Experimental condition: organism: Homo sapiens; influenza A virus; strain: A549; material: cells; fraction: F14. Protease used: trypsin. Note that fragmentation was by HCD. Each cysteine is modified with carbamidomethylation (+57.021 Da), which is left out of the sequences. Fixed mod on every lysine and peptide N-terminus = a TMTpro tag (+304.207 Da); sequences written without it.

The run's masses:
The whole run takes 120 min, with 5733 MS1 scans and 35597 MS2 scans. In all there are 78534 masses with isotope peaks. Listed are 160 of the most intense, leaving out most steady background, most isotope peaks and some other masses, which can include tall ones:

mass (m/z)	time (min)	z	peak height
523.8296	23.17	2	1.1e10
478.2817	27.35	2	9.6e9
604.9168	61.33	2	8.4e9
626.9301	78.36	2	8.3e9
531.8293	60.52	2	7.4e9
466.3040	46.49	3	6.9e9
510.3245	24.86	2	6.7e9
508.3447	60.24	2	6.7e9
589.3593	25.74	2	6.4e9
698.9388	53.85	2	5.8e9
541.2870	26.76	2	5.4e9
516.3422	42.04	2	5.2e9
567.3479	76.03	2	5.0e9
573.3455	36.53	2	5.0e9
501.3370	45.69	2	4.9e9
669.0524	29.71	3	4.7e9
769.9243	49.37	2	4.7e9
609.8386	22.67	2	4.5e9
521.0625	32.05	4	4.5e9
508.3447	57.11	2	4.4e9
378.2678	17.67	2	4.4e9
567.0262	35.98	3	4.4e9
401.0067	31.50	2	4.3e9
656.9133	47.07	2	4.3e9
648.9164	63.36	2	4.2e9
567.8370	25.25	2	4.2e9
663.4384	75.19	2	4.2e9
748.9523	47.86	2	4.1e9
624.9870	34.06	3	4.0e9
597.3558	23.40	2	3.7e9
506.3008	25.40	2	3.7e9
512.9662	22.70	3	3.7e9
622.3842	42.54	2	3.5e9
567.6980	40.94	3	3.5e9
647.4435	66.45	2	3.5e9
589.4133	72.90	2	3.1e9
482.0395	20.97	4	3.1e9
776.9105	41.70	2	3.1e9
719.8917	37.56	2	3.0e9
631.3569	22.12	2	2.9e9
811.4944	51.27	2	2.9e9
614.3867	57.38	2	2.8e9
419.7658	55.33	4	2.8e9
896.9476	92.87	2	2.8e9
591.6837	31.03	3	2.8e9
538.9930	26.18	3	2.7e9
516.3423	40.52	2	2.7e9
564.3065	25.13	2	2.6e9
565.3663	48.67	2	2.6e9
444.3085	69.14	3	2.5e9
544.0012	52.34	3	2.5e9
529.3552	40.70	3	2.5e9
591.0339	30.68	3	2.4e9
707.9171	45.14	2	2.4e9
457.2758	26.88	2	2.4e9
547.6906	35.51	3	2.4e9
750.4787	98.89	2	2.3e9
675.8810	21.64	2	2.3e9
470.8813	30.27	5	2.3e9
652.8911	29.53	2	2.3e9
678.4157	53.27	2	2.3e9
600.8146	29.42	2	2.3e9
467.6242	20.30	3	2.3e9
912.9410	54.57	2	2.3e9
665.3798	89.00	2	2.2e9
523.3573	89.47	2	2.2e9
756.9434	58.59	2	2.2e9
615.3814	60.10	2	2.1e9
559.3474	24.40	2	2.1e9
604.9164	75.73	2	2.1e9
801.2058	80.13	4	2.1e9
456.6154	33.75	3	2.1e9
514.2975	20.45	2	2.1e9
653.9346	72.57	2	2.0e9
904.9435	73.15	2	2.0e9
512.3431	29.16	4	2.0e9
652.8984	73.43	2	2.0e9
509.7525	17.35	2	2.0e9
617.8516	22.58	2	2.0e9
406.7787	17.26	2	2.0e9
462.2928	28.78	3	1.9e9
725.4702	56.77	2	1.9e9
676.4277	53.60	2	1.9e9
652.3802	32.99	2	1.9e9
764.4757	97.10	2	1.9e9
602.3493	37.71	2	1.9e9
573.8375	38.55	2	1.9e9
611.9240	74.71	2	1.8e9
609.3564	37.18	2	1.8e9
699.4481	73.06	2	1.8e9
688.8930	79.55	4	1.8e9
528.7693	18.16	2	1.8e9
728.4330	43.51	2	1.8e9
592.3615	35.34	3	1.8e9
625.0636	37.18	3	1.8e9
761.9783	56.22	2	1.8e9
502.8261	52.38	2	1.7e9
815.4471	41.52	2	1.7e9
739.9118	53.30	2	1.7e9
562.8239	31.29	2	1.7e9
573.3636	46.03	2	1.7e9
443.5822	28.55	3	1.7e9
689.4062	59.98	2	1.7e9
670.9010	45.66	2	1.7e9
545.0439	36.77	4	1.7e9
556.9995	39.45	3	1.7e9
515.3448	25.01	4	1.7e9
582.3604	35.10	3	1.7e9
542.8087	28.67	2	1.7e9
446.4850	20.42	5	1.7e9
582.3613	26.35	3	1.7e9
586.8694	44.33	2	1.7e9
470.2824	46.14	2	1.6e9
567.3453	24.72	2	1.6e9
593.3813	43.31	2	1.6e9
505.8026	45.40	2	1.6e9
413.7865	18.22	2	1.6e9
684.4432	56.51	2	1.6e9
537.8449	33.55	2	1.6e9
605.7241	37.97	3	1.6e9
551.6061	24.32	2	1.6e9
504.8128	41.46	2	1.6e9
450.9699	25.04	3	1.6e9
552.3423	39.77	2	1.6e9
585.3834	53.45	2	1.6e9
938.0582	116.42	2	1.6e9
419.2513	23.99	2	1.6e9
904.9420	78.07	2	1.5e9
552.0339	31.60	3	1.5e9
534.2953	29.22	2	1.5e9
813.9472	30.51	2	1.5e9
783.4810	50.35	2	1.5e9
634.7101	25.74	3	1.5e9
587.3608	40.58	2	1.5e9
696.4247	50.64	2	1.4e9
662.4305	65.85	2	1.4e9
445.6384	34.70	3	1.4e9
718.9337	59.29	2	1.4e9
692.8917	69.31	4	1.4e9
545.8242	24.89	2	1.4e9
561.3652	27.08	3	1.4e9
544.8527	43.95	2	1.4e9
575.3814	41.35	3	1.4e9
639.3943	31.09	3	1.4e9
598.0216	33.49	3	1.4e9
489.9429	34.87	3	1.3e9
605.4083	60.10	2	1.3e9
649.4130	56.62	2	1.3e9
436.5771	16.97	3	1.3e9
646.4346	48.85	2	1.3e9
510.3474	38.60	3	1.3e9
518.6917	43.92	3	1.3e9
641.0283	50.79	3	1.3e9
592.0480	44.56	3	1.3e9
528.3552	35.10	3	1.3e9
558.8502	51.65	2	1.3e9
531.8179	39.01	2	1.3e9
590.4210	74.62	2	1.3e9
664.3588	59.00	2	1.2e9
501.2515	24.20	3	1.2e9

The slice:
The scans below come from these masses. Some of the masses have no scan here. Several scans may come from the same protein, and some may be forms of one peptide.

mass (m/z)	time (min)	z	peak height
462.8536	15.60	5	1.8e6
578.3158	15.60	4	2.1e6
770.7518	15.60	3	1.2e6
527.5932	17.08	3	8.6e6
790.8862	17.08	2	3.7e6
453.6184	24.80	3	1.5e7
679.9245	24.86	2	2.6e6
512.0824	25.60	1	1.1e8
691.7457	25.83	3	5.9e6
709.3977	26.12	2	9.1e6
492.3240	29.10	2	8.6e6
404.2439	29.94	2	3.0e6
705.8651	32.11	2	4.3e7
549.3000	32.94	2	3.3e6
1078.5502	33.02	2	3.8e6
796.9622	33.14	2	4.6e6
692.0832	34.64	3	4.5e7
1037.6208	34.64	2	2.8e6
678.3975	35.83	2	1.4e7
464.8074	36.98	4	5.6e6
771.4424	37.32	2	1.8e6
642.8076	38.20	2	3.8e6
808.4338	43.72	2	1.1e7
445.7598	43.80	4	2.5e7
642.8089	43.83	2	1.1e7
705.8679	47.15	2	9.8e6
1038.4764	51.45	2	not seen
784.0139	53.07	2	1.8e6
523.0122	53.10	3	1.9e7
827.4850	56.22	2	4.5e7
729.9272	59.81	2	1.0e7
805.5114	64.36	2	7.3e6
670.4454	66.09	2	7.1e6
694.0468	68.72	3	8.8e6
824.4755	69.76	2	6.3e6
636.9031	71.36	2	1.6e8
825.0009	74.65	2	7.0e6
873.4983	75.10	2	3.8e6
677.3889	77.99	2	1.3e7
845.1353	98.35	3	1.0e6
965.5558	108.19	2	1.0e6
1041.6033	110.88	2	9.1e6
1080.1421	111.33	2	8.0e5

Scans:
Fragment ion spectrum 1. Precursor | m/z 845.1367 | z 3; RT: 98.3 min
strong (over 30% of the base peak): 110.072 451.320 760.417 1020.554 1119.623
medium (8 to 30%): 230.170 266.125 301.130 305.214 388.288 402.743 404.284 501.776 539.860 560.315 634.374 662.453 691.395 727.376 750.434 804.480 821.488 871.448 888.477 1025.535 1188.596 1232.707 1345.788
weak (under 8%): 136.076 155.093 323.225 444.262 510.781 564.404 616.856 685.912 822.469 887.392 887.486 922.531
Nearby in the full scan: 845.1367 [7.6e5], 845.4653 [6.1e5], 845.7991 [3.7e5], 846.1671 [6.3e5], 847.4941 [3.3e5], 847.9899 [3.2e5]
Annotated peaks: y(1) = 451.320; y(4) = 760.417; y(5) = 888.477; y(6) = 1025.535; y(7) = 1188.596; b(1) = 404.284; b(3) = 634.374; b(4) = 691.395; b(5) = 804.480; b(7) = 1020.554; b(8) = 1119.623; b(9) = 1232.707; b(10) = 1345.788; b(13)^2+ = 887.486; y(5)-NH3 = 871.448; int(HQ) = 266.125; int(YH) = 301.130; imm. H = 110.072; imm. Y = 136.076; whole tag = 305.214
Best hit: VTEGLTDVILYHQPD[Dehydrated]DK 0.45 / VTEGLTDVILYHQPDD[Dehydrated]K 0.45
These differ only in where the modification sits.

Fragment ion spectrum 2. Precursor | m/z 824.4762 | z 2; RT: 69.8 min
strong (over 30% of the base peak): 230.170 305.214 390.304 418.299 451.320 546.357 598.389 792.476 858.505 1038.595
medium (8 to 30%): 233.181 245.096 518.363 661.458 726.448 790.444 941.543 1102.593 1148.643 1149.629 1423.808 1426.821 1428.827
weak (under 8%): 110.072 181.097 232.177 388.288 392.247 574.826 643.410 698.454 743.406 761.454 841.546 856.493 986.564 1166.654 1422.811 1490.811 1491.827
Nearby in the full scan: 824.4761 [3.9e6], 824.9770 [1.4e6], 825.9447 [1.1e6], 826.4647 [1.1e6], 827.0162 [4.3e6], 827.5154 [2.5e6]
Annotated peaks: y(1) = 451.320; y(2) = 598.389; y(3) = 761.454; y(4) = 858.505; y(6) = 1102.593; b(1) = 418.299; b(2) = 546.357; b(3) = 643.410; b(4) = 790.444; y(5)-CH4SO = 941.543; y(6)-CH4SO = 1038.595; y(7)-CH4SO = 1166.654; b(4)-CH4SO = 726.448; b(6)-CH4SO = 986.564; a(1) = 390.304; a(2) = 518.363; prec-CH4SO^2+ = 792.476; int(PM[Oxidation]) = 245.096; whole tag = 305.214
Best hit: IQPM[Oxidation]PYFK 0.99

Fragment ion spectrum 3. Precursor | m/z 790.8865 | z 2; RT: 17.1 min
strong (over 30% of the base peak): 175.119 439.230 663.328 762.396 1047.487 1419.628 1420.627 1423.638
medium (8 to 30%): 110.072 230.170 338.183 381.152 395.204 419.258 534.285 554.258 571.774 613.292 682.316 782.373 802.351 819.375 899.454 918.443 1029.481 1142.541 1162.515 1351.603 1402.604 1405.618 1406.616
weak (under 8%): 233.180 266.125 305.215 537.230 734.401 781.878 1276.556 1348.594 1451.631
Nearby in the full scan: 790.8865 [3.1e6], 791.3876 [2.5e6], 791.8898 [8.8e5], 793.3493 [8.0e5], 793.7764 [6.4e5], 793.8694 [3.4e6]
Annotated peaks: y(1) = 175.119; y(2) = 338.183; y(3) = 439.230; y(4) = 554.258; y(5) = 682.316; y(6) = 819.375; y(7) = 918.443; y(8) = 1047.487; y(9) = 1162.515; b(1) = 419.258; b(2) = 534.285; b(3) = 663.328; b(4) = 762.396; b(5) = 899.454; b(7) = 1142.541; b(7)^2+ = 571.774; y(4)-NH3 = 537.230; y(6)-NH3 = 802.351; y(8)-H2O = 1029.481; b(8)-H2O^2+ = 613.292; a(4) = 734.401; prec-H2O^2+ = 781.878; prec-NH3^2+ = 782.373; int(HQ) = 266.125; int(HQD) = 381.152; imm. H = 110.072; whole tag = 305.215
Best hit: NDEVHQDTYR 0.99

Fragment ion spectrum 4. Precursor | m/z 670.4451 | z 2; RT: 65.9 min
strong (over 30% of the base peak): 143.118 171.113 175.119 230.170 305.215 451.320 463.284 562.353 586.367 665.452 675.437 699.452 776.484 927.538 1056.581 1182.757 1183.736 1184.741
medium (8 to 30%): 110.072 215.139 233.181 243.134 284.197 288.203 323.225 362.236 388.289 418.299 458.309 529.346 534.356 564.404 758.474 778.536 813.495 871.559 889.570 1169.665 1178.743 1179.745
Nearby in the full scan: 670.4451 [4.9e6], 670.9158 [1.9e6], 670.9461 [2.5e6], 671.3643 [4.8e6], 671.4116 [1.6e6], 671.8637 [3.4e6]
Annotated peaks: y(1) = 451.320; y(2) = 564.404; y(3) = 665.452; y(4) = 778.536; b(1) = 362.236; b(2) = 463.284; b(3) = 562.353; b(4) = 675.437; b(5) = 776.484; b(6) = 889.570; b(5)-H2O = 758.474; b(6)-H2O = 871.559; a(3) = 534.356; whole tag = 305.215
Best hit: GTVLTIK 0.99

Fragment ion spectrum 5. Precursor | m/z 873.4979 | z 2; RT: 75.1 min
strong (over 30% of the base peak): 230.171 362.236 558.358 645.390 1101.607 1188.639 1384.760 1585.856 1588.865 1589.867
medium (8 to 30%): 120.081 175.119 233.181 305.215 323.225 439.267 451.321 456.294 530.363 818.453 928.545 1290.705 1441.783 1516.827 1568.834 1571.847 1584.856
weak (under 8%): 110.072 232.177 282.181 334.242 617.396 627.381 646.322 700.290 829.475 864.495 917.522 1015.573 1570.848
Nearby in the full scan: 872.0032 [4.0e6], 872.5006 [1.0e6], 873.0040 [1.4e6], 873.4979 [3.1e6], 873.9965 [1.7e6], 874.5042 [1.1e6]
Annotated peaks: y(1) = 175.119; y(4) = 456.294; y(7) = 818.453; y(8) = 917.522; y(10) = 1101.607; y(11) = 1188.639; y(13) = 1384.760; b(1) = 362.236; b(3) = 558.358; b(4) = 645.390; b(6) = 829.475; b(7) = 928.545; b(8) = 1015.573; b(10) = 1290.705; y(4)-NH3 = 439.267; b(4)-H2O = 627.381; a(1) = 334.242; a(3) = 530.363; a(4) = 617.396; prec-H2O^2+ = 864.495; int(PLA) = 282.181; int(PSVSFQ) = 646.322; imm. F = 120.081; whole tag = 305.215
Best hit: GPVSPSVSFQPLAR 0.99

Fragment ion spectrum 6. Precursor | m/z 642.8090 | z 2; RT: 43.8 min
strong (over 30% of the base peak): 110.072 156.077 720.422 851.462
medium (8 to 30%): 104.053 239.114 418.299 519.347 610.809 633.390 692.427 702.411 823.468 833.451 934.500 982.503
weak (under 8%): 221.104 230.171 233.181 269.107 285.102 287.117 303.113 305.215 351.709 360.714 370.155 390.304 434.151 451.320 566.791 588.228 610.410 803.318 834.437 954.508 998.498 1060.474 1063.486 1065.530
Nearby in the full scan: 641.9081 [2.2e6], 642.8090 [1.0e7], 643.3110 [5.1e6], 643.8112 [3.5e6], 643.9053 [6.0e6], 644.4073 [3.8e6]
Annotated peaks: y(1) = 156.077; y(2) = 303.113; y(3) = 434.151; b(1) = 418.299; b(2) = 519.347; b(3) = 633.390; b(4) = 720.422; b(5) = 851.462; b(6) = 982.503; y(2)-CH4SO = 239.114; y(2)-H2O = 285.102; y(3)-CH4SO = 370.155; y(5)-CH4SO = 588.228; y(7)-CH4SO = 803.318; b(4)-H2O = 702.411; b(5)-H2O = 833.451; b(5)-NH3 = 834.437; a(1) = 390.304; a(4) = 692.427; a(5) = 823.468; a(6) = 954.508; prec-CH4SO^2+ = 610.809; imm. M = 104.053; imm. H = 110.072; whole tag = 305.215
Best hit: LTNSMMM[Oxidation]H 0.80 / LTNSMM[Oxidation]MH 0.20
These differ only in where the modification sits.

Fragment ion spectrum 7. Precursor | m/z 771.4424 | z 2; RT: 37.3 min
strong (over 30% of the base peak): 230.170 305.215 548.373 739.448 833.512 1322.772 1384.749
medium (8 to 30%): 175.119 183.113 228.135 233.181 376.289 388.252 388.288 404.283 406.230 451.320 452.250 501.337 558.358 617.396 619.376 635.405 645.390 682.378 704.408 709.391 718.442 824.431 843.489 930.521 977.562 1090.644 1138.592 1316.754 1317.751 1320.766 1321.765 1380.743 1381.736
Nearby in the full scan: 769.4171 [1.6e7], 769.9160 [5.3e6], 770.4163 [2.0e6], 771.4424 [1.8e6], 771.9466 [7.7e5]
Annotated peaks: y(1) = 451.320; y(4) = 824.431; y(7) = 1138.592; b(1) = 404.283; b(3) = 619.376; b(4) = 718.442; a(1) = 376.289; whole tag = 305.215
Best hit: VTNVDEEK 0.85 / M[Oxidation]LGSPTSPK 0.05
More than one sequence is compatible with the scan.

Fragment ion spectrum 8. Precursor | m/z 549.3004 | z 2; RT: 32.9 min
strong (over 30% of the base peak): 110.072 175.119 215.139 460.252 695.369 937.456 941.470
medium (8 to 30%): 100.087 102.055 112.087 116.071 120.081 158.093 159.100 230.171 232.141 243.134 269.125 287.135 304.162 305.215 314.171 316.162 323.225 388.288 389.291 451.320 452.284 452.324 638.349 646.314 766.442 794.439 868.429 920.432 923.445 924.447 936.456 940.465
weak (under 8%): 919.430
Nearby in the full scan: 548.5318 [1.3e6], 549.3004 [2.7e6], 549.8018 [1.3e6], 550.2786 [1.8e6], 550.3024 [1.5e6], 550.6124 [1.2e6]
Annotated peaks: y(1) = 175.119; y(2) = 304.162; y(4) = 460.252; y(6) = 646.314; b(1) = 452.284; b(3) = 638.349; b(4) = 695.369; b(5) = 794.439; y(1)-NH3 = 158.093; y(2)-NH3 = 287.135; a(5) = 766.442; imm. E = 102.055; imm. R-NH3 = 112.087; imm. F = 120.081; whole tag = 305.215
Best hit: FGEGVER 0.98

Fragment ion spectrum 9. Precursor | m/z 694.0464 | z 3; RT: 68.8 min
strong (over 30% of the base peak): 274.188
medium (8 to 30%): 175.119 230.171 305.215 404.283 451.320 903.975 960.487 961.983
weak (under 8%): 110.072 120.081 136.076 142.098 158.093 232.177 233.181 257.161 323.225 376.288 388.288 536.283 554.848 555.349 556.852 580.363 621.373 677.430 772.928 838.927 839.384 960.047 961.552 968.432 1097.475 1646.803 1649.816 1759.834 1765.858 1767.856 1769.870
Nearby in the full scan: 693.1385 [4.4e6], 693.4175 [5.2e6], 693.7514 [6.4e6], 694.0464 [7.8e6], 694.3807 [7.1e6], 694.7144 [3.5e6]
Annotated peaks: y(1) = 175.119; y(2) = 274.188; y(4) = 536.283; y(7) = 839.384; y(8) = 968.432; y(9) = 1097.475; y(11)^2+ = 838.927; b(1) = 404.283; b(4)^2+ = 556.852; b(5)^2+ = 621.373; b(8)^2+ = 772.928; b(10)^2+ = 903.975; y(1)-NH3 = 158.093; y(2)-NH3 = 257.161; a(1) = 376.288; imm. F = 120.081; whole tag = 305.215
Best hit: VFKEESSEFDVR 0.99

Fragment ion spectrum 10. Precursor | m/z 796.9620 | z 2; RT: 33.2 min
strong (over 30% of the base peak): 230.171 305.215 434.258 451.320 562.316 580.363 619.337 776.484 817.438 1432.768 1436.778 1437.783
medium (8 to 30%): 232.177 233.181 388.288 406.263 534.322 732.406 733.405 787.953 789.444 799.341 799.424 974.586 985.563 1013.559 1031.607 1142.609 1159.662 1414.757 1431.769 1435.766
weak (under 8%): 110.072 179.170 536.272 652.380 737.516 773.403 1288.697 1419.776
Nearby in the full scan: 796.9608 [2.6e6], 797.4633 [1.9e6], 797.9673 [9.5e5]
Annotated peaks: y(1) = 451.320; y(2) = 580.363; y(4) = 776.484; y(6) = 974.586; y(7) = 1031.607; y(8) = 1159.662; b(1) = 434.258; b(2) = 562.316; b(3) = 619.337; b(5) = 817.438; b(7) = 1013.559; b(8) = 1142.609; b(5)-H2O = 799.424; a(1) = 406.263; a(2) = 534.322; a(5) = 789.444; a(7) = 985.563; prec-H2O^2+ = 787.953; whole tag = 305.215
Best hit: EQGPTPVEK 0.99

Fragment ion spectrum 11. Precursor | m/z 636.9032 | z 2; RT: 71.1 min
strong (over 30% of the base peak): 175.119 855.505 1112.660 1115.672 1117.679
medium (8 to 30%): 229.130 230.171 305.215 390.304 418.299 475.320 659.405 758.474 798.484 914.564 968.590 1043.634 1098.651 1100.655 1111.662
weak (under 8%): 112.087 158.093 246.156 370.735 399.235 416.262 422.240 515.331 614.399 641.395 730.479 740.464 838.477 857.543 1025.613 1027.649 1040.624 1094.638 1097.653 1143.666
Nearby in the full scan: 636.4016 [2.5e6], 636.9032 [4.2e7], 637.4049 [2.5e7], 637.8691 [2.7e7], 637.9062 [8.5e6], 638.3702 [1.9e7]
Annotated peaks: y(1) = 175.119; y(2) = 246.156; y(4) = 416.262; y(5) = 515.331; y(6) = 614.399; y(8) = 798.484; y(9) = 855.505; b(1) = 418.299; b(2) = 475.320; b(4) = 659.405; b(5) = 758.474; b(6) = 857.543; b(7) = 914.564; b(8) = 1027.649; y(1)-NH3 = 158.093; y(2)-NH3 = 229.130; y(4)-NH3 = 399.235; y(9)-NH3 = 838.477; b(4)-H2O = 641.395; b(5)-H2O = 740.464; a(1) = 390.304; a(5) = 730.479; imm. R-NH3 = 112.087; whole tag = 305.215
Best hit: LGPSVVGLAR 0.99

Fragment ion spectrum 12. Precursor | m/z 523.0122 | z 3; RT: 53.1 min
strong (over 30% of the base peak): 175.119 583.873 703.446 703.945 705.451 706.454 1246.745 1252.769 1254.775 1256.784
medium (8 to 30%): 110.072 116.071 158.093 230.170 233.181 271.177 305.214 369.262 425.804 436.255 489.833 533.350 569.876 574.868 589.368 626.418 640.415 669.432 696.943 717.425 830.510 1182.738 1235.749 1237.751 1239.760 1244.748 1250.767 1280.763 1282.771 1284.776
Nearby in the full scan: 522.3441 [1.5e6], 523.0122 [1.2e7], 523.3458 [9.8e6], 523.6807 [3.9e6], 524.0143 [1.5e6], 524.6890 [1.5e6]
Annotated peaks: y(1) = 175.119; y(5) = 589.368; y(6) = 717.425; y(7) = 830.510; b(1)^2+ = 369.262; b(2)^2+ = 425.804; b(3)^2+ = 489.833; b(4)^2+ = 533.350; b(5)^2+ = 583.873; b(6)^2+ = 640.415; y(1)-NH3 = 158.093; y(2)-NH3 = 271.177; b(5)-H2O^2+ = 574.868; whole tag = 305.214
Best hit: KLQSTLLR 0.99

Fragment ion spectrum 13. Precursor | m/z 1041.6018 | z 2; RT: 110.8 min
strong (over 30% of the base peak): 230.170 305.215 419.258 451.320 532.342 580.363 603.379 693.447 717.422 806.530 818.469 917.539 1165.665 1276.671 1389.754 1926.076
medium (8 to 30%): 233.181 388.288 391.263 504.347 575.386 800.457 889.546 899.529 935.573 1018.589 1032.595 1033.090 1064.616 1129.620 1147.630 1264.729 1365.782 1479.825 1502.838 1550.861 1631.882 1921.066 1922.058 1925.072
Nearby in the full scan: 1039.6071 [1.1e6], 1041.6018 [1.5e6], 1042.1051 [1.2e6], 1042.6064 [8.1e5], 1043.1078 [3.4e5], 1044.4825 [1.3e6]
Annotated peaks: y(1) = 451.320; y(2) = 580.363; y(3) = 693.447; y(4) = 806.530; y(5) = 935.573; y(6) = 1064.616; y(7) = 1165.665; y(8) = 1264.729; y(9) = 1365.782; y(10) = 1479.825; y(11) = 1550.861; b(1) = 419.258; b(2) = 532.342; b(3) = 603.379; b(4) = 717.422; b(5) = 818.469; b(6) = 917.539; b(7) = 1018.589; b(8) = 1147.630; b(9) = 1276.671; b(10) = 1389.754; b(11) = 1502.838; b(12) = 1631.882; b(5)-H2O = 800.457; b(6)-H2O = 899.529; b(8)-H2O = 1129.620; a(1) = 391.263; a(2) = 504.347; a(3) = 575.386; a(6) = 889.546; prec-H2O^2+ = 1032.595; prec-NH3^2+ = 1033.090; whole tag = 305.215
Best hit: NLANTVTEEILEK 0.99

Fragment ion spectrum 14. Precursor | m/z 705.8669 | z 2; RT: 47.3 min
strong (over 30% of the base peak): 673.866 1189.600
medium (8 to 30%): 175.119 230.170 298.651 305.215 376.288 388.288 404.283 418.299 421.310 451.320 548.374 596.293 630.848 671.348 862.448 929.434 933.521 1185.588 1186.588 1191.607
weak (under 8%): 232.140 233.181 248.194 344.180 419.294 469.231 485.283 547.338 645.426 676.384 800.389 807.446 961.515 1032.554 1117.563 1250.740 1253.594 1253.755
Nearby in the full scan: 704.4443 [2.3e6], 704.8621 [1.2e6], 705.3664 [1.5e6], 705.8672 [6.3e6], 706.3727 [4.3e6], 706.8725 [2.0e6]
Annotated peaks: y(1) = 175.119; y(2) = 232.140; b(1) = 418.299; b(2) = 547.338; b(3) = 676.384; b(5) = 862.448; b(6) = 961.515; b(7) = 1032.554; y(5)-CH4SO = 485.283; y(7)-CH4SO = 671.348; y(8)-CH4SO = 800.389; y(9)-CH4SO = 929.434; a(6) = 933.521; prec-CH4SO^2+ = 673.866; whole tag = 305.215
Best hit: LEEGEVAM[Oxidation]GR 0.90

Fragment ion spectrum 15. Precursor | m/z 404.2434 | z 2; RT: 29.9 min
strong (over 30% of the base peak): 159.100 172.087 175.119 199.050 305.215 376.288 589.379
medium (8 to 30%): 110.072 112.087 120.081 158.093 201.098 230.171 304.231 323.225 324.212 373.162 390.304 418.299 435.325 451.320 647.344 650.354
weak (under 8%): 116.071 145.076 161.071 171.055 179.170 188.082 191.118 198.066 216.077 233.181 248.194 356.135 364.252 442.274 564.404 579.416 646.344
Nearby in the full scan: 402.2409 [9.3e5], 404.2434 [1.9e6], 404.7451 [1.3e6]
Annotated peaks: none
Best hit: no peptide assigned

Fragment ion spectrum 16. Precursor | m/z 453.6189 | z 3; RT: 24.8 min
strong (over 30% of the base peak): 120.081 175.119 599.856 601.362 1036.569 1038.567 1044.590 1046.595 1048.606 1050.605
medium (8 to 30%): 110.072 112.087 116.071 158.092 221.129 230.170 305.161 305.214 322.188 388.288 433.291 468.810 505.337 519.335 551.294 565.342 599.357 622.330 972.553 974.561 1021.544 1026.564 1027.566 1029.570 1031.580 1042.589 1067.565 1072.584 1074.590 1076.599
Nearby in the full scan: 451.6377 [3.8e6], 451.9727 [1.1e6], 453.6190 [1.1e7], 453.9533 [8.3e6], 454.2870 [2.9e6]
Annotated peaks: y(1) = 175.119; y(2) = 322.188; y(5) = 551.294; y(6) = 622.330; b(3)^2+ = 433.291; b(4)^2+ = 468.810; b(5)^2+ = 519.335; y(1)-NH3 = 158.092; y(2)-NH3 = 305.161; imm. R-NH3 = 112.087; imm. F = 120.081; whole tag = 305.214
Best hit: KAGATFR 0.99

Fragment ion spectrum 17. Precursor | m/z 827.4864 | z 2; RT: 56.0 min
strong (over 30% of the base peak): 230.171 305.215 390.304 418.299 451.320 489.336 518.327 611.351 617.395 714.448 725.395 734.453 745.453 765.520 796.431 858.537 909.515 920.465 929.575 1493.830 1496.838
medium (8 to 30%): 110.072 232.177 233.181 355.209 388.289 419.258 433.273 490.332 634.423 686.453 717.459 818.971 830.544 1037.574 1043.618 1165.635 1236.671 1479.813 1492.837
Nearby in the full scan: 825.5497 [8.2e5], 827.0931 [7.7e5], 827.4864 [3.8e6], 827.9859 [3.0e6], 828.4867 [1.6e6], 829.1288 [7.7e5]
Annotated peaks: y(1) = 451.320; y(2) = 611.351; y(3) = 725.395; y(4) = 796.431; y(5) = 909.515; y(6) = 1037.574; y(7) = 1165.635; y(8) = 1236.671; b(1) = 418.299; b(2) = 489.336; b(3) = 617.395; b(4) = 745.453; b(5) = 858.537; b(6) = 929.575; b(7) = 1043.618; a(1) = 390.304; a(4) = 717.459; a(5) = 830.544; prec-NH3^2+ = 818.971; whole tag = 305.215
Best hit: LAQQIANCK 0.99

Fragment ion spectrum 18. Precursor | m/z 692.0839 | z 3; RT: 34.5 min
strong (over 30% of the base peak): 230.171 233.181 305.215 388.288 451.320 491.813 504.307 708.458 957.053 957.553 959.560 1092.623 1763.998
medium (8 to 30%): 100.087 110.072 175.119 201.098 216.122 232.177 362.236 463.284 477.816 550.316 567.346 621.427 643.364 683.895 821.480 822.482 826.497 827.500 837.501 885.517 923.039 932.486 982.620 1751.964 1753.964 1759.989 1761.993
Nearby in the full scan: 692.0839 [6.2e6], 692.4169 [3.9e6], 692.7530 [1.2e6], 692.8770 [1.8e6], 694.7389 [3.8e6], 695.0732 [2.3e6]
Annotated peaks: y(1) = 451.320; y(3) = 621.427; y(4) = 708.458; y(5) = 837.501; y(8) = 1092.623; b(1) = 362.236; b(2) = 463.284; b(3) = 550.316; b(4) = 982.620; b(4)^2+ = 491.813; b(8)^2+ = 683.895; whole tag = 305.215
Best hit: GTSKPGTESGLK 0.99

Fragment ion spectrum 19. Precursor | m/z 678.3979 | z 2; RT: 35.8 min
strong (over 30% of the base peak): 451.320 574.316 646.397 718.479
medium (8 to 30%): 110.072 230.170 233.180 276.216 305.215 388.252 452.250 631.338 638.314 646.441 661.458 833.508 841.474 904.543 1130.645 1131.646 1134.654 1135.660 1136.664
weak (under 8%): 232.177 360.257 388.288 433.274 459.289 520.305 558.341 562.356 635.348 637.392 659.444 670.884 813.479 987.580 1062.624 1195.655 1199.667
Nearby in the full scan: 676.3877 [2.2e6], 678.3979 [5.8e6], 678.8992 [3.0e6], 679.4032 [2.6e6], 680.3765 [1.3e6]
Annotated peaks: y(1) = 451.320; y(3) = 661.458; y(4) = 718.479; y(5) = 833.508; y(6) = 904.543; b(1) = 452.250; b(3) = 638.314; b(2)-CH4SO = 459.289; b(3)-CH4SO = 574.316; b(4)-CH4SO = 631.338; b(6)-CH4SO = 841.474; prec-CH4SO^2+ = 646.397; whole tag = 305.215
Best hit: M[Oxidation]ADGPLK 0.99

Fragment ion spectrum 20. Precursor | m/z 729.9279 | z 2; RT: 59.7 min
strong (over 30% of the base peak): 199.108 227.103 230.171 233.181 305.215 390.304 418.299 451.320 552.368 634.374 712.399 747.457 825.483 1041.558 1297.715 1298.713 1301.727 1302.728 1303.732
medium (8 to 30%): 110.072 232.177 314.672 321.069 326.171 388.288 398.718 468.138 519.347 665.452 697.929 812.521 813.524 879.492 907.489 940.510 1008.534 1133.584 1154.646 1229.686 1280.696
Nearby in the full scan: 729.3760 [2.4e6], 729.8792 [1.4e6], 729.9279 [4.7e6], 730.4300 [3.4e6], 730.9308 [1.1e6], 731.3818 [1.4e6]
Annotated peaks: y(1) = 451.320; y(2) = 552.368; y(3) = 712.399; y(4) = 825.483; y(5) = 940.510; y(6) = 1041.558; b(1) = 418.299; b(2) = 519.347; b(3) = 634.374; b(4) = 747.457; b(5) = 907.489; b(6) = 1008.534; a(1) = 390.304; a(5) = 879.492; whole tag = 305.215
Best hit: LTDLCTK 0.99

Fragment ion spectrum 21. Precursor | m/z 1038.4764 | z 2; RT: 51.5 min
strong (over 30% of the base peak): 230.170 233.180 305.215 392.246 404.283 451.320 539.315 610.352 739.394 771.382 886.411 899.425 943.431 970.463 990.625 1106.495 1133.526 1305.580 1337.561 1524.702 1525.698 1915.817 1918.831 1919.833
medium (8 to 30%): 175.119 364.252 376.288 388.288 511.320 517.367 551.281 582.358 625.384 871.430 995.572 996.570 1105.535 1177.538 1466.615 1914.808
Annotated peaks: y(1) = 451.320; y(3) = 771.382; y(4) = 886.411; y(5) = 943.431; y(6) = 1106.495; y(7) = 1177.538; y(8) = 1337.561; y(9) = 1466.615; b(1) = 392.246; b(2) = 539.315; b(3) = 610.352; b(4) = 739.394; b(5) = 899.425; b(6) = 970.463; b(7) = 1133.526; b(9) = 1305.580; a(1) = 364.252; a(2) = 511.320; a(3) = 582.358; a(5) = 871.430; a(7) = 1105.535; whole tag = 305.215
Best hit: SFAECAYGDCCK 0.99

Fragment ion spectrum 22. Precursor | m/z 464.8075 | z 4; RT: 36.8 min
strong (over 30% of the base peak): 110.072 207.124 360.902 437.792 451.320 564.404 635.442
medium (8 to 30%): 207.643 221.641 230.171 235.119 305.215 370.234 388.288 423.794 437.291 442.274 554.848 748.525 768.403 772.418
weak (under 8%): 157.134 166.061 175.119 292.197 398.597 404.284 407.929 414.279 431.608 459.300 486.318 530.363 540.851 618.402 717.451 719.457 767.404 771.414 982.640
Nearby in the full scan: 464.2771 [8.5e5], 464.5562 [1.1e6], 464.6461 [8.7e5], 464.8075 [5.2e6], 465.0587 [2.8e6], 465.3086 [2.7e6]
Annotated peaks: y(1) = 451.320; y(2) = 564.404; y(3) = 635.442; y(4) = 748.525; y(6) = 982.640; b(1) = 442.274; b(1)^2+ = 221.641; b(2)^2+ = 437.792; b(2)^3+ = 292.197; b(3)^2+ = 486.318; b(4)^2+ = 554.848; b(4)^3+ = 370.234; b(5)^3+ = 407.929; b(6)^3+ = 431.608; a(1) = 414.279; int(PH-CO) = 207.124; int(PH) = 235.119; int(KP) = 530.363; imm. H = 110.072; whole tag = 305.215
Best hit: HKPHLALK 0.99

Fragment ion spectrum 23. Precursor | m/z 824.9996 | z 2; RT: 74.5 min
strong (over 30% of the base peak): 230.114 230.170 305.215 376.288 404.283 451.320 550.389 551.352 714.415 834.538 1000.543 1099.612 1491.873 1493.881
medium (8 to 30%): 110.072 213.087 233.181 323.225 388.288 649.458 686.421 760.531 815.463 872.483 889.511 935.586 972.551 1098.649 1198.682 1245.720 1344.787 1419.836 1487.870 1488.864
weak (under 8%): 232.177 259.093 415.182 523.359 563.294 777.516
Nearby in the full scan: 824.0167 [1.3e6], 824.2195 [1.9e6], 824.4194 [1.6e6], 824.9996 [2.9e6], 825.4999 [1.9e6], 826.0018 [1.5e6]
Annotated peaks: y(1) = 451.320; y(2) = 550.389; y(3) = 649.458; y(4) = 777.516; y(5) = 834.538; y(6) = 935.586; y(7) = 1098.649; y(8) = 1245.720; b(1) = 404.283; b(2) = 551.352; b(3) = 714.415; b(4) = 815.463; b(5) = 872.483; b(6) = 1000.543; b(7) = 1099.612; b(8) = 1198.682; a(1) = 376.288; a(2) = 523.359; a(3) = 686.421; a(6) = 972.551; whole tag = 305.215
Best hit: VFYTGQVVK 0.99

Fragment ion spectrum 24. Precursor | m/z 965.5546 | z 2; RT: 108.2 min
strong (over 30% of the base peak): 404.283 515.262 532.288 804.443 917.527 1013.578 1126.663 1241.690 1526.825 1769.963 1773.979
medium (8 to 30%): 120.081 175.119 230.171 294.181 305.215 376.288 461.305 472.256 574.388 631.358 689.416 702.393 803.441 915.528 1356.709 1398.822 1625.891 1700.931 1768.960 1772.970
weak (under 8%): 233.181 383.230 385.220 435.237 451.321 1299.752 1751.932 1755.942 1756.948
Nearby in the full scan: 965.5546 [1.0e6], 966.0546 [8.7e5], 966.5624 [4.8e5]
Annotated peaks: y(1) = 175.119; y(3) = 435.237; y(4) = 532.288; y(5) = 631.358; y(6) = 702.393; y(7) = 803.441; y(9) = 1013.578; y(10) = 1126.663; y(11) = 1241.690; y(12) = 1356.709; y(14) = 1526.825; b(1) = 404.283; b(2) = 461.305; b(3) = 574.388; b(4) = 689.416; b(5) = 804.443; b(6) = 917.527; b(10) = 1299.752; b(11) = 1398.822; y(4)-NH3 = 515.262; a(1) = 376.288; int(VPP) = 294.181; int(PLTA) = 383.230; whole tag = 305.215
Best hit: VGLDDLPLTAVPPYR 0.99

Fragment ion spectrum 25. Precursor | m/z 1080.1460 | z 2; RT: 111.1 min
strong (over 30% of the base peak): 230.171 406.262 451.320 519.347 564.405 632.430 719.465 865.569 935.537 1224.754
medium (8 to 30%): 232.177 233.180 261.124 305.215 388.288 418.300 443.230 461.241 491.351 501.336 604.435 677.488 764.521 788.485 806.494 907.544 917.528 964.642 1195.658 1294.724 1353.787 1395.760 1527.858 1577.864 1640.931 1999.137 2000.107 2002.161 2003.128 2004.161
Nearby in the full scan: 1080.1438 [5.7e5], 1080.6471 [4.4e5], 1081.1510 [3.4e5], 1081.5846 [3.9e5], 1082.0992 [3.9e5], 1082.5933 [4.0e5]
Annotated peaks: y(1) = 451.320; y(2) = 564.405; y(3) = 677.488; y(4) = 764.521; y(5) = 865.569; y(6) = 964.642; y(8) = 1224.754; y(9) = 1353.787; y(11) = 1527.858; y(12) = 1640.931; b(1) = 406.262; b(2) = 519.347; b(3) = 632.430; b(4) = 719.465; b(5) = 806.494; b(6) = 935.537; b(8) = 1195.658; b(9) = 1294.724; b(10) = 1395.760; b(2)-H2O = 501.336; b(5)-H2O = 788.485; b(6)-H2O = 917.528; b(12)-H2O = 1577.864; a(2) = 491.351; a(3) = 604.435; a(6) = 907.544; int(PY) = 261.124; int(PYVT) = 461.241; whole tag = 305.215
Best hit: TIISSEPYVTSLLK 0.99

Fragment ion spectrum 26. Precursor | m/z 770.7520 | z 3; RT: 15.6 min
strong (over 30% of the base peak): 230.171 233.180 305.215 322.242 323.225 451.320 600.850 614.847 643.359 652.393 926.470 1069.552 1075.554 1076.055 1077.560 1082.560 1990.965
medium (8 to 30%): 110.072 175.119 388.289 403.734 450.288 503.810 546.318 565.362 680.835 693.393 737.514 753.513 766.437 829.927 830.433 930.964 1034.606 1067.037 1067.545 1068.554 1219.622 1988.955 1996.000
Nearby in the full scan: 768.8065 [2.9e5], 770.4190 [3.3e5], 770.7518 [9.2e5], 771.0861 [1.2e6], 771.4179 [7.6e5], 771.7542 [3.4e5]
Annotated peaks: y(1) = 451.320; y(2) = 565.362; y(3) = 652.393; y(4) = 766.437; y(5) = 926.470; y(7) = 1082.560; y(8) = 1219.622; b(1) = 737.514; b(3) = 1034.606; b(4)^2+ = 546.318; b(5)^2+ = 614.847; b(6)^2+ = 643.359; b(9)^2+ = 829.927; imm. H = 110.072; whole tag = 305.215; b(9)^2+ M+1 = 830.433
Best hit: KCHGHGVCNSNK 0.99

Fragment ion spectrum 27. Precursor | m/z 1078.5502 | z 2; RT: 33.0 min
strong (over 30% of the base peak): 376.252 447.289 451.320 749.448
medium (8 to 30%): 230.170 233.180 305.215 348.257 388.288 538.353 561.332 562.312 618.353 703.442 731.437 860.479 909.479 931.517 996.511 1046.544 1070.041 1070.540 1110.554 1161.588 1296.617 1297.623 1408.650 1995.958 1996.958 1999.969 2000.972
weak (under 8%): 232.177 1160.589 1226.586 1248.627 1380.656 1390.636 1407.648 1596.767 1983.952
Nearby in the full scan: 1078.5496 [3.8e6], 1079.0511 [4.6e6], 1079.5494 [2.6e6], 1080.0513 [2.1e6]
Annotated peaks: y(1) = 451.320; y(2) = 538.353; y(4) = 749.448; y(5) = 909.479; y(6) = 996.511; y(7) = 1110.554; y(9) = 1296.617; b(1) = 376.252; b(2) = 447.289; b(3) = 561.332; b(4) = 618.353; b(5) = 731.437; b(6) = 860.479; b(7) = 931.517; b(8) = 1046.544; b(9) = 1160.589; b(11) = 1407.648; b(11)-NH3 = 1390.636; a(1) = 348.257; a(5) = 703.442; prec-NH3^2+ = 1070.041; whole tag = 305.215; prec-NH3^2+ M+1 = 1070.540; b(9) M+1 = 1161.588; y(9) M+1 = 1297.623
Best hit: AANGLEADNSCPNSK 0.99

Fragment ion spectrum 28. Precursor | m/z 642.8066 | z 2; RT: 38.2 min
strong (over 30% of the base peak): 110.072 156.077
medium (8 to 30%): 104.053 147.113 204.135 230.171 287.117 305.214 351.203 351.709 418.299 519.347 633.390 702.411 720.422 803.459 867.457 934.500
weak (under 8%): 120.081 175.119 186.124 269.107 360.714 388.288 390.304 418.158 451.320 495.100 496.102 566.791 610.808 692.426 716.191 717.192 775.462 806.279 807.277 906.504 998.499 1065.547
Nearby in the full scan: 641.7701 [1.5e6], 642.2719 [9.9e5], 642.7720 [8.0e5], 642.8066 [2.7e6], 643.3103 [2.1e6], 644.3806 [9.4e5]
Annotated peaks: y(1) = 156.077; y(2) = 287.117; y(3) = 418.158; b(1) = 418.299; b(2) = 519.347; b(3) = 633.390; b(4) = 720.422; b(5) = 867.457; b(6) = 998.499; y(2)-H2O = 269.107; b(4)-H2O = 702.411; b(5)-CH4SO = 803.459; b(6)-CH4SO = 934.500; b(7)-CH4SO = 1065.547; a(1) = 390.304; a(4) = 692.426; prec-CH4SO^2+ = 610.808; imm. M = 104.053; imm. H = 110.072; whole tag = 305.214
Best hit: LTNSM[Oxidation]MMH 0.99

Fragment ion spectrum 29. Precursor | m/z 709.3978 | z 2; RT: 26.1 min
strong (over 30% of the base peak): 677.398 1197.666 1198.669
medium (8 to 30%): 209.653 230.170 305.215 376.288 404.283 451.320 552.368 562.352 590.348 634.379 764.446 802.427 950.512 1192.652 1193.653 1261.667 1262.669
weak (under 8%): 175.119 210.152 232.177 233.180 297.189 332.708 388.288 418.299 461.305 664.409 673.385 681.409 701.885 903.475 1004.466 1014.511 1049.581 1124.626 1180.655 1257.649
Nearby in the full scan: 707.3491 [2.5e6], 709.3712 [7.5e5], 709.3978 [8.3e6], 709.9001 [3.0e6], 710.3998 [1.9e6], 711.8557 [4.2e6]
Annotated peaks: y(1) = 451.320; y(2) = 552.368; y(3) = 681.409; y(6) = 1014.511; b(1) = 404.283; b(2) = 461.305; b(3) = 590.348; y(4)-CH4SO = 764.446; y(6)-CH4SO = 950.512; b(4)-CH4SO = 673.385; b(5)-CH4SO = 802.427; b(6)-CH4SO = 903.475; a(1) = 376.288; a(3) = 562.352; prec-CH4SO^2+ = 677.398; whole tag = 305.215
Best hit: VGEM[Oxidation]ETK 0.99

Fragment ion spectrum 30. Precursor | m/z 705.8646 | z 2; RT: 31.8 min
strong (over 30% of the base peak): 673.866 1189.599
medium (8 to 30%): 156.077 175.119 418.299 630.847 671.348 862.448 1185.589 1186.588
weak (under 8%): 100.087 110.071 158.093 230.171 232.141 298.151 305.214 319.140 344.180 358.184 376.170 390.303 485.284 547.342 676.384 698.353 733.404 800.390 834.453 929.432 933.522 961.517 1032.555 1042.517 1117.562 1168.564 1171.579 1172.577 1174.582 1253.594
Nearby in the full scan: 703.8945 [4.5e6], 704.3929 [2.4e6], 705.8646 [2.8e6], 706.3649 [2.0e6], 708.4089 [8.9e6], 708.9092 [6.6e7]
Same precursor as scan 14, but 16 min earlier. Shared peaks include scan 14's b(1), b(2), b(3), b(5), b(6), b(7), y(1) and y(2).
Annotated peaks: y(1) = 175.119; y(2) = 232.141; b(1) = 418.299; b(2) = 547.342; b(3) = 676.384; b(4) = 733.404; b(5) = 862.448; b(6) = 961.517; b(7) = 1032.555; y(1)-NH3 = 158.093; y(5)-CH4SO = 485.284; y(7)-CH4SO = 671.348; y(8)-CH4SO = 800.390; y(9)-CH4SO = 929.432; a(1) = 390.303; a(5) = 834.453; a(6) = 933.522; prec-CH4SO^2+ = 673.866; whole tag = 305.214
Best hit: LEEGEVAM[Oxidation]GR 0.99

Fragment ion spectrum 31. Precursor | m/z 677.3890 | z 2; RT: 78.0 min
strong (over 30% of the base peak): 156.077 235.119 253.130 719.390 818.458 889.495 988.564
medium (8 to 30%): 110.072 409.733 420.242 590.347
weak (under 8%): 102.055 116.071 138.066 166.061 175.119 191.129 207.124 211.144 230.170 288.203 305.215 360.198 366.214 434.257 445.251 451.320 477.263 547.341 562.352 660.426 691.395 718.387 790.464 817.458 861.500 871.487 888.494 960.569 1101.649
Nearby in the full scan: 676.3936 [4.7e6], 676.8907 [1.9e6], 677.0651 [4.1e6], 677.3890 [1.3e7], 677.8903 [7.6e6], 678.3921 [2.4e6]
Annotated peaks: y(1) = 156.077; y(2) = 253.130; y(3) = 366.214; b(1) = 420.242; b(2) = 477.263; b(3) = 590.347; b(4) = 719.390; b(5) = 818.458; b(6) = 889.495; b(7) = 988.564; b(8) = 1101.649; y(1)-H2O = 138.066; y(2)-H2O = 235.119; b(6)-H2O = 871.487; a(3) = 562.352; a(4) = 691.395; a(5) = 790.464; a(6) = 861.500; a(7) = 960.569; int(LP) = 211.144; imm. E = 102.055; imm. H = 110.072; whole tag = 305.215
Best hit: DGLEVAVLPH 0.99

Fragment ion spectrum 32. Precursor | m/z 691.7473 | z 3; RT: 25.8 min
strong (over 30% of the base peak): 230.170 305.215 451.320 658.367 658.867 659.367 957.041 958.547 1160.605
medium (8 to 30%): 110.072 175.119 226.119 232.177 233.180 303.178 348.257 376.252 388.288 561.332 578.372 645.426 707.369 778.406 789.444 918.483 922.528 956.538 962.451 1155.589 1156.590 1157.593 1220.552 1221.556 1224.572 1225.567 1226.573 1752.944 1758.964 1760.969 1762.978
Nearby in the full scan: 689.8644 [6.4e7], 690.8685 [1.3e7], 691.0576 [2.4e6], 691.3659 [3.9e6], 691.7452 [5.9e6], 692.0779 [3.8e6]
Annotated peaks: y(1) = 451.320; y(5)^2+ = 578.372; b(1) = 376.252; b(3) = 561.332; b(5) = 789.444; b(6) = 918.483; a(1) = 348.257; whole tag = 305.215
Best hit: AGQEVESGQKK 0.90

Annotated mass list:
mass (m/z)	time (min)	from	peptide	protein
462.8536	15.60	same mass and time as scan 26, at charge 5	KCHGHGVCNSNK	ADAM9
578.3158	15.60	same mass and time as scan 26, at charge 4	KCHGHGVCNSNK	ADAM9
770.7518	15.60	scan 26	KCHGHGVCNSNK	ADAM9
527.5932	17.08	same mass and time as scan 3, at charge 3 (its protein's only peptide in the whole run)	NDEVHQDTYR	TBC1D22A (rests on one peptide)
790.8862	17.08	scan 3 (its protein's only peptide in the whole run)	NDEVHQDTYR	TBC1D22A (rests on one peptide)
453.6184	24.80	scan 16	KAGATFR	PDCD11
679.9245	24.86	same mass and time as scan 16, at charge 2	KAGATFR	PDCD11
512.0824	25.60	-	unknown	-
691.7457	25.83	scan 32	AGQEVESGQKK	PDCD11
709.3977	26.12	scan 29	VGEM[Oxidation]ETK	QKI
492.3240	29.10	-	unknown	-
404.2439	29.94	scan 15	unknown	-
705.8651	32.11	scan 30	LEEGEVAM[Oxidation]GR	PDCD11
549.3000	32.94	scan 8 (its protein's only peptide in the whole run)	FGEGVER	MYORG (rests on one peptide)
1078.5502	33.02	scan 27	AANGLEADNSCPNSK	LUZP1
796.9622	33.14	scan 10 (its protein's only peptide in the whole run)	EQGPTPVEK	CHD6 (rests on one peptide)
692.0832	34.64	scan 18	GTSKPGTESGLK	LUZP1
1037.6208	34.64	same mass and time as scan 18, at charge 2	GTSKPGTESGLK	LUZP1
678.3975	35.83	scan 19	M[Oxidation]ADGPLK	LUZP1
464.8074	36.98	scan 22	HKPHLALK	NEPRO
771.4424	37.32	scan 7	VTNVDEEK	PDCD11
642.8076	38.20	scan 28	LTNSM[Oxidation]MMH	RPS5
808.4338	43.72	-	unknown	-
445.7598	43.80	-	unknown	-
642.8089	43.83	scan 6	LTNSMMM[Oxidation]H (site uncertain)	RPS5
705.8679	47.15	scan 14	LEEGEVAM[Oxidation]GR	PDCD11
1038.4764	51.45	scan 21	SFAECAYGDCCK	ADAM9
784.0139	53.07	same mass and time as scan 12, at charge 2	KLQSTLLR	NEPRO
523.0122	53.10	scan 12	KLQSTLLR	NEPRO
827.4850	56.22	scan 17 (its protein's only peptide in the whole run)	LAQQIANCK	MID1 (rests on one peptide)
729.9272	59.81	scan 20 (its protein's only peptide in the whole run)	LTDLCTK	LETMD1 (rests on one peptide)
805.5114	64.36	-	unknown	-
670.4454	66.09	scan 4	GTVLTIK	PDCD11
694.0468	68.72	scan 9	VFKEESSEFDVR	NEPRO
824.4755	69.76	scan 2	IQPM[Oxidation]PYFK	NEPRO
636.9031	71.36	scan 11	LGPSVVGLAR	PDCD11
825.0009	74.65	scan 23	VFYTGQVVK	PDCD11
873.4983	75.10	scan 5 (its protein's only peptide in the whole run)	GPVSPSVSFQPLAR	MAVS (rests on one peptide)
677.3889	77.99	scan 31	DGLEVAVLPH	PDCD11
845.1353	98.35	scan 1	VTEGLTDVILYHQPD[Dehydrated]DK (site uncertain)	SYNCRIP
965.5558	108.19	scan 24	VGLDDLPLTAVPPYR	TTC7B
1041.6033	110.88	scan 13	NLANTVTEEILEK	SYNCRIP
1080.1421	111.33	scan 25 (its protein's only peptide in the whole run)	TIISSEPYVTSLLK	TTLL4 (rests on one peptide)

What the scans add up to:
- Scans 1 and 13: 2 peptides of Heterogeneous nuclear ribonucleoprotein Q (SYNCRIP, O60506). These scans cover residues 266-282 and 344-356 of its 623 residues.
- Scans 2, 9, 12 and 22: 4 peptides of Nucleolus and neural progenitor protein (NEPRO, Q6NW34). These scans cover residues 79-86, 211-218, 302-313 and 460-467 of its 567 residues.
- Scans 4, 7, 11, 14, 16, 23, 30, 31 and 32: 8 peptides of Protein RRP5 homolog (PDCD11, Q14690). These scans cover residues 379-385, 458-464, 585-593, 649-658, 783-790, 882-892, 1227-1236 and 1343-1352 of its 1871 residues.
- Scans 18, 19 and 27: 3 peptides of Leucine zipper protein 1 (LUZP1, Q86V48). These scans cover residues 490-501, 584-598 and 861-867 of its 1076 residues.
- Scans 21 and 26: 2 peptides of Disintegrin and metalloproteinase domain-containing protein 9 (ADAM9, Q13443). These scans cover residues 451-462 and 649-660 of its 819 residues.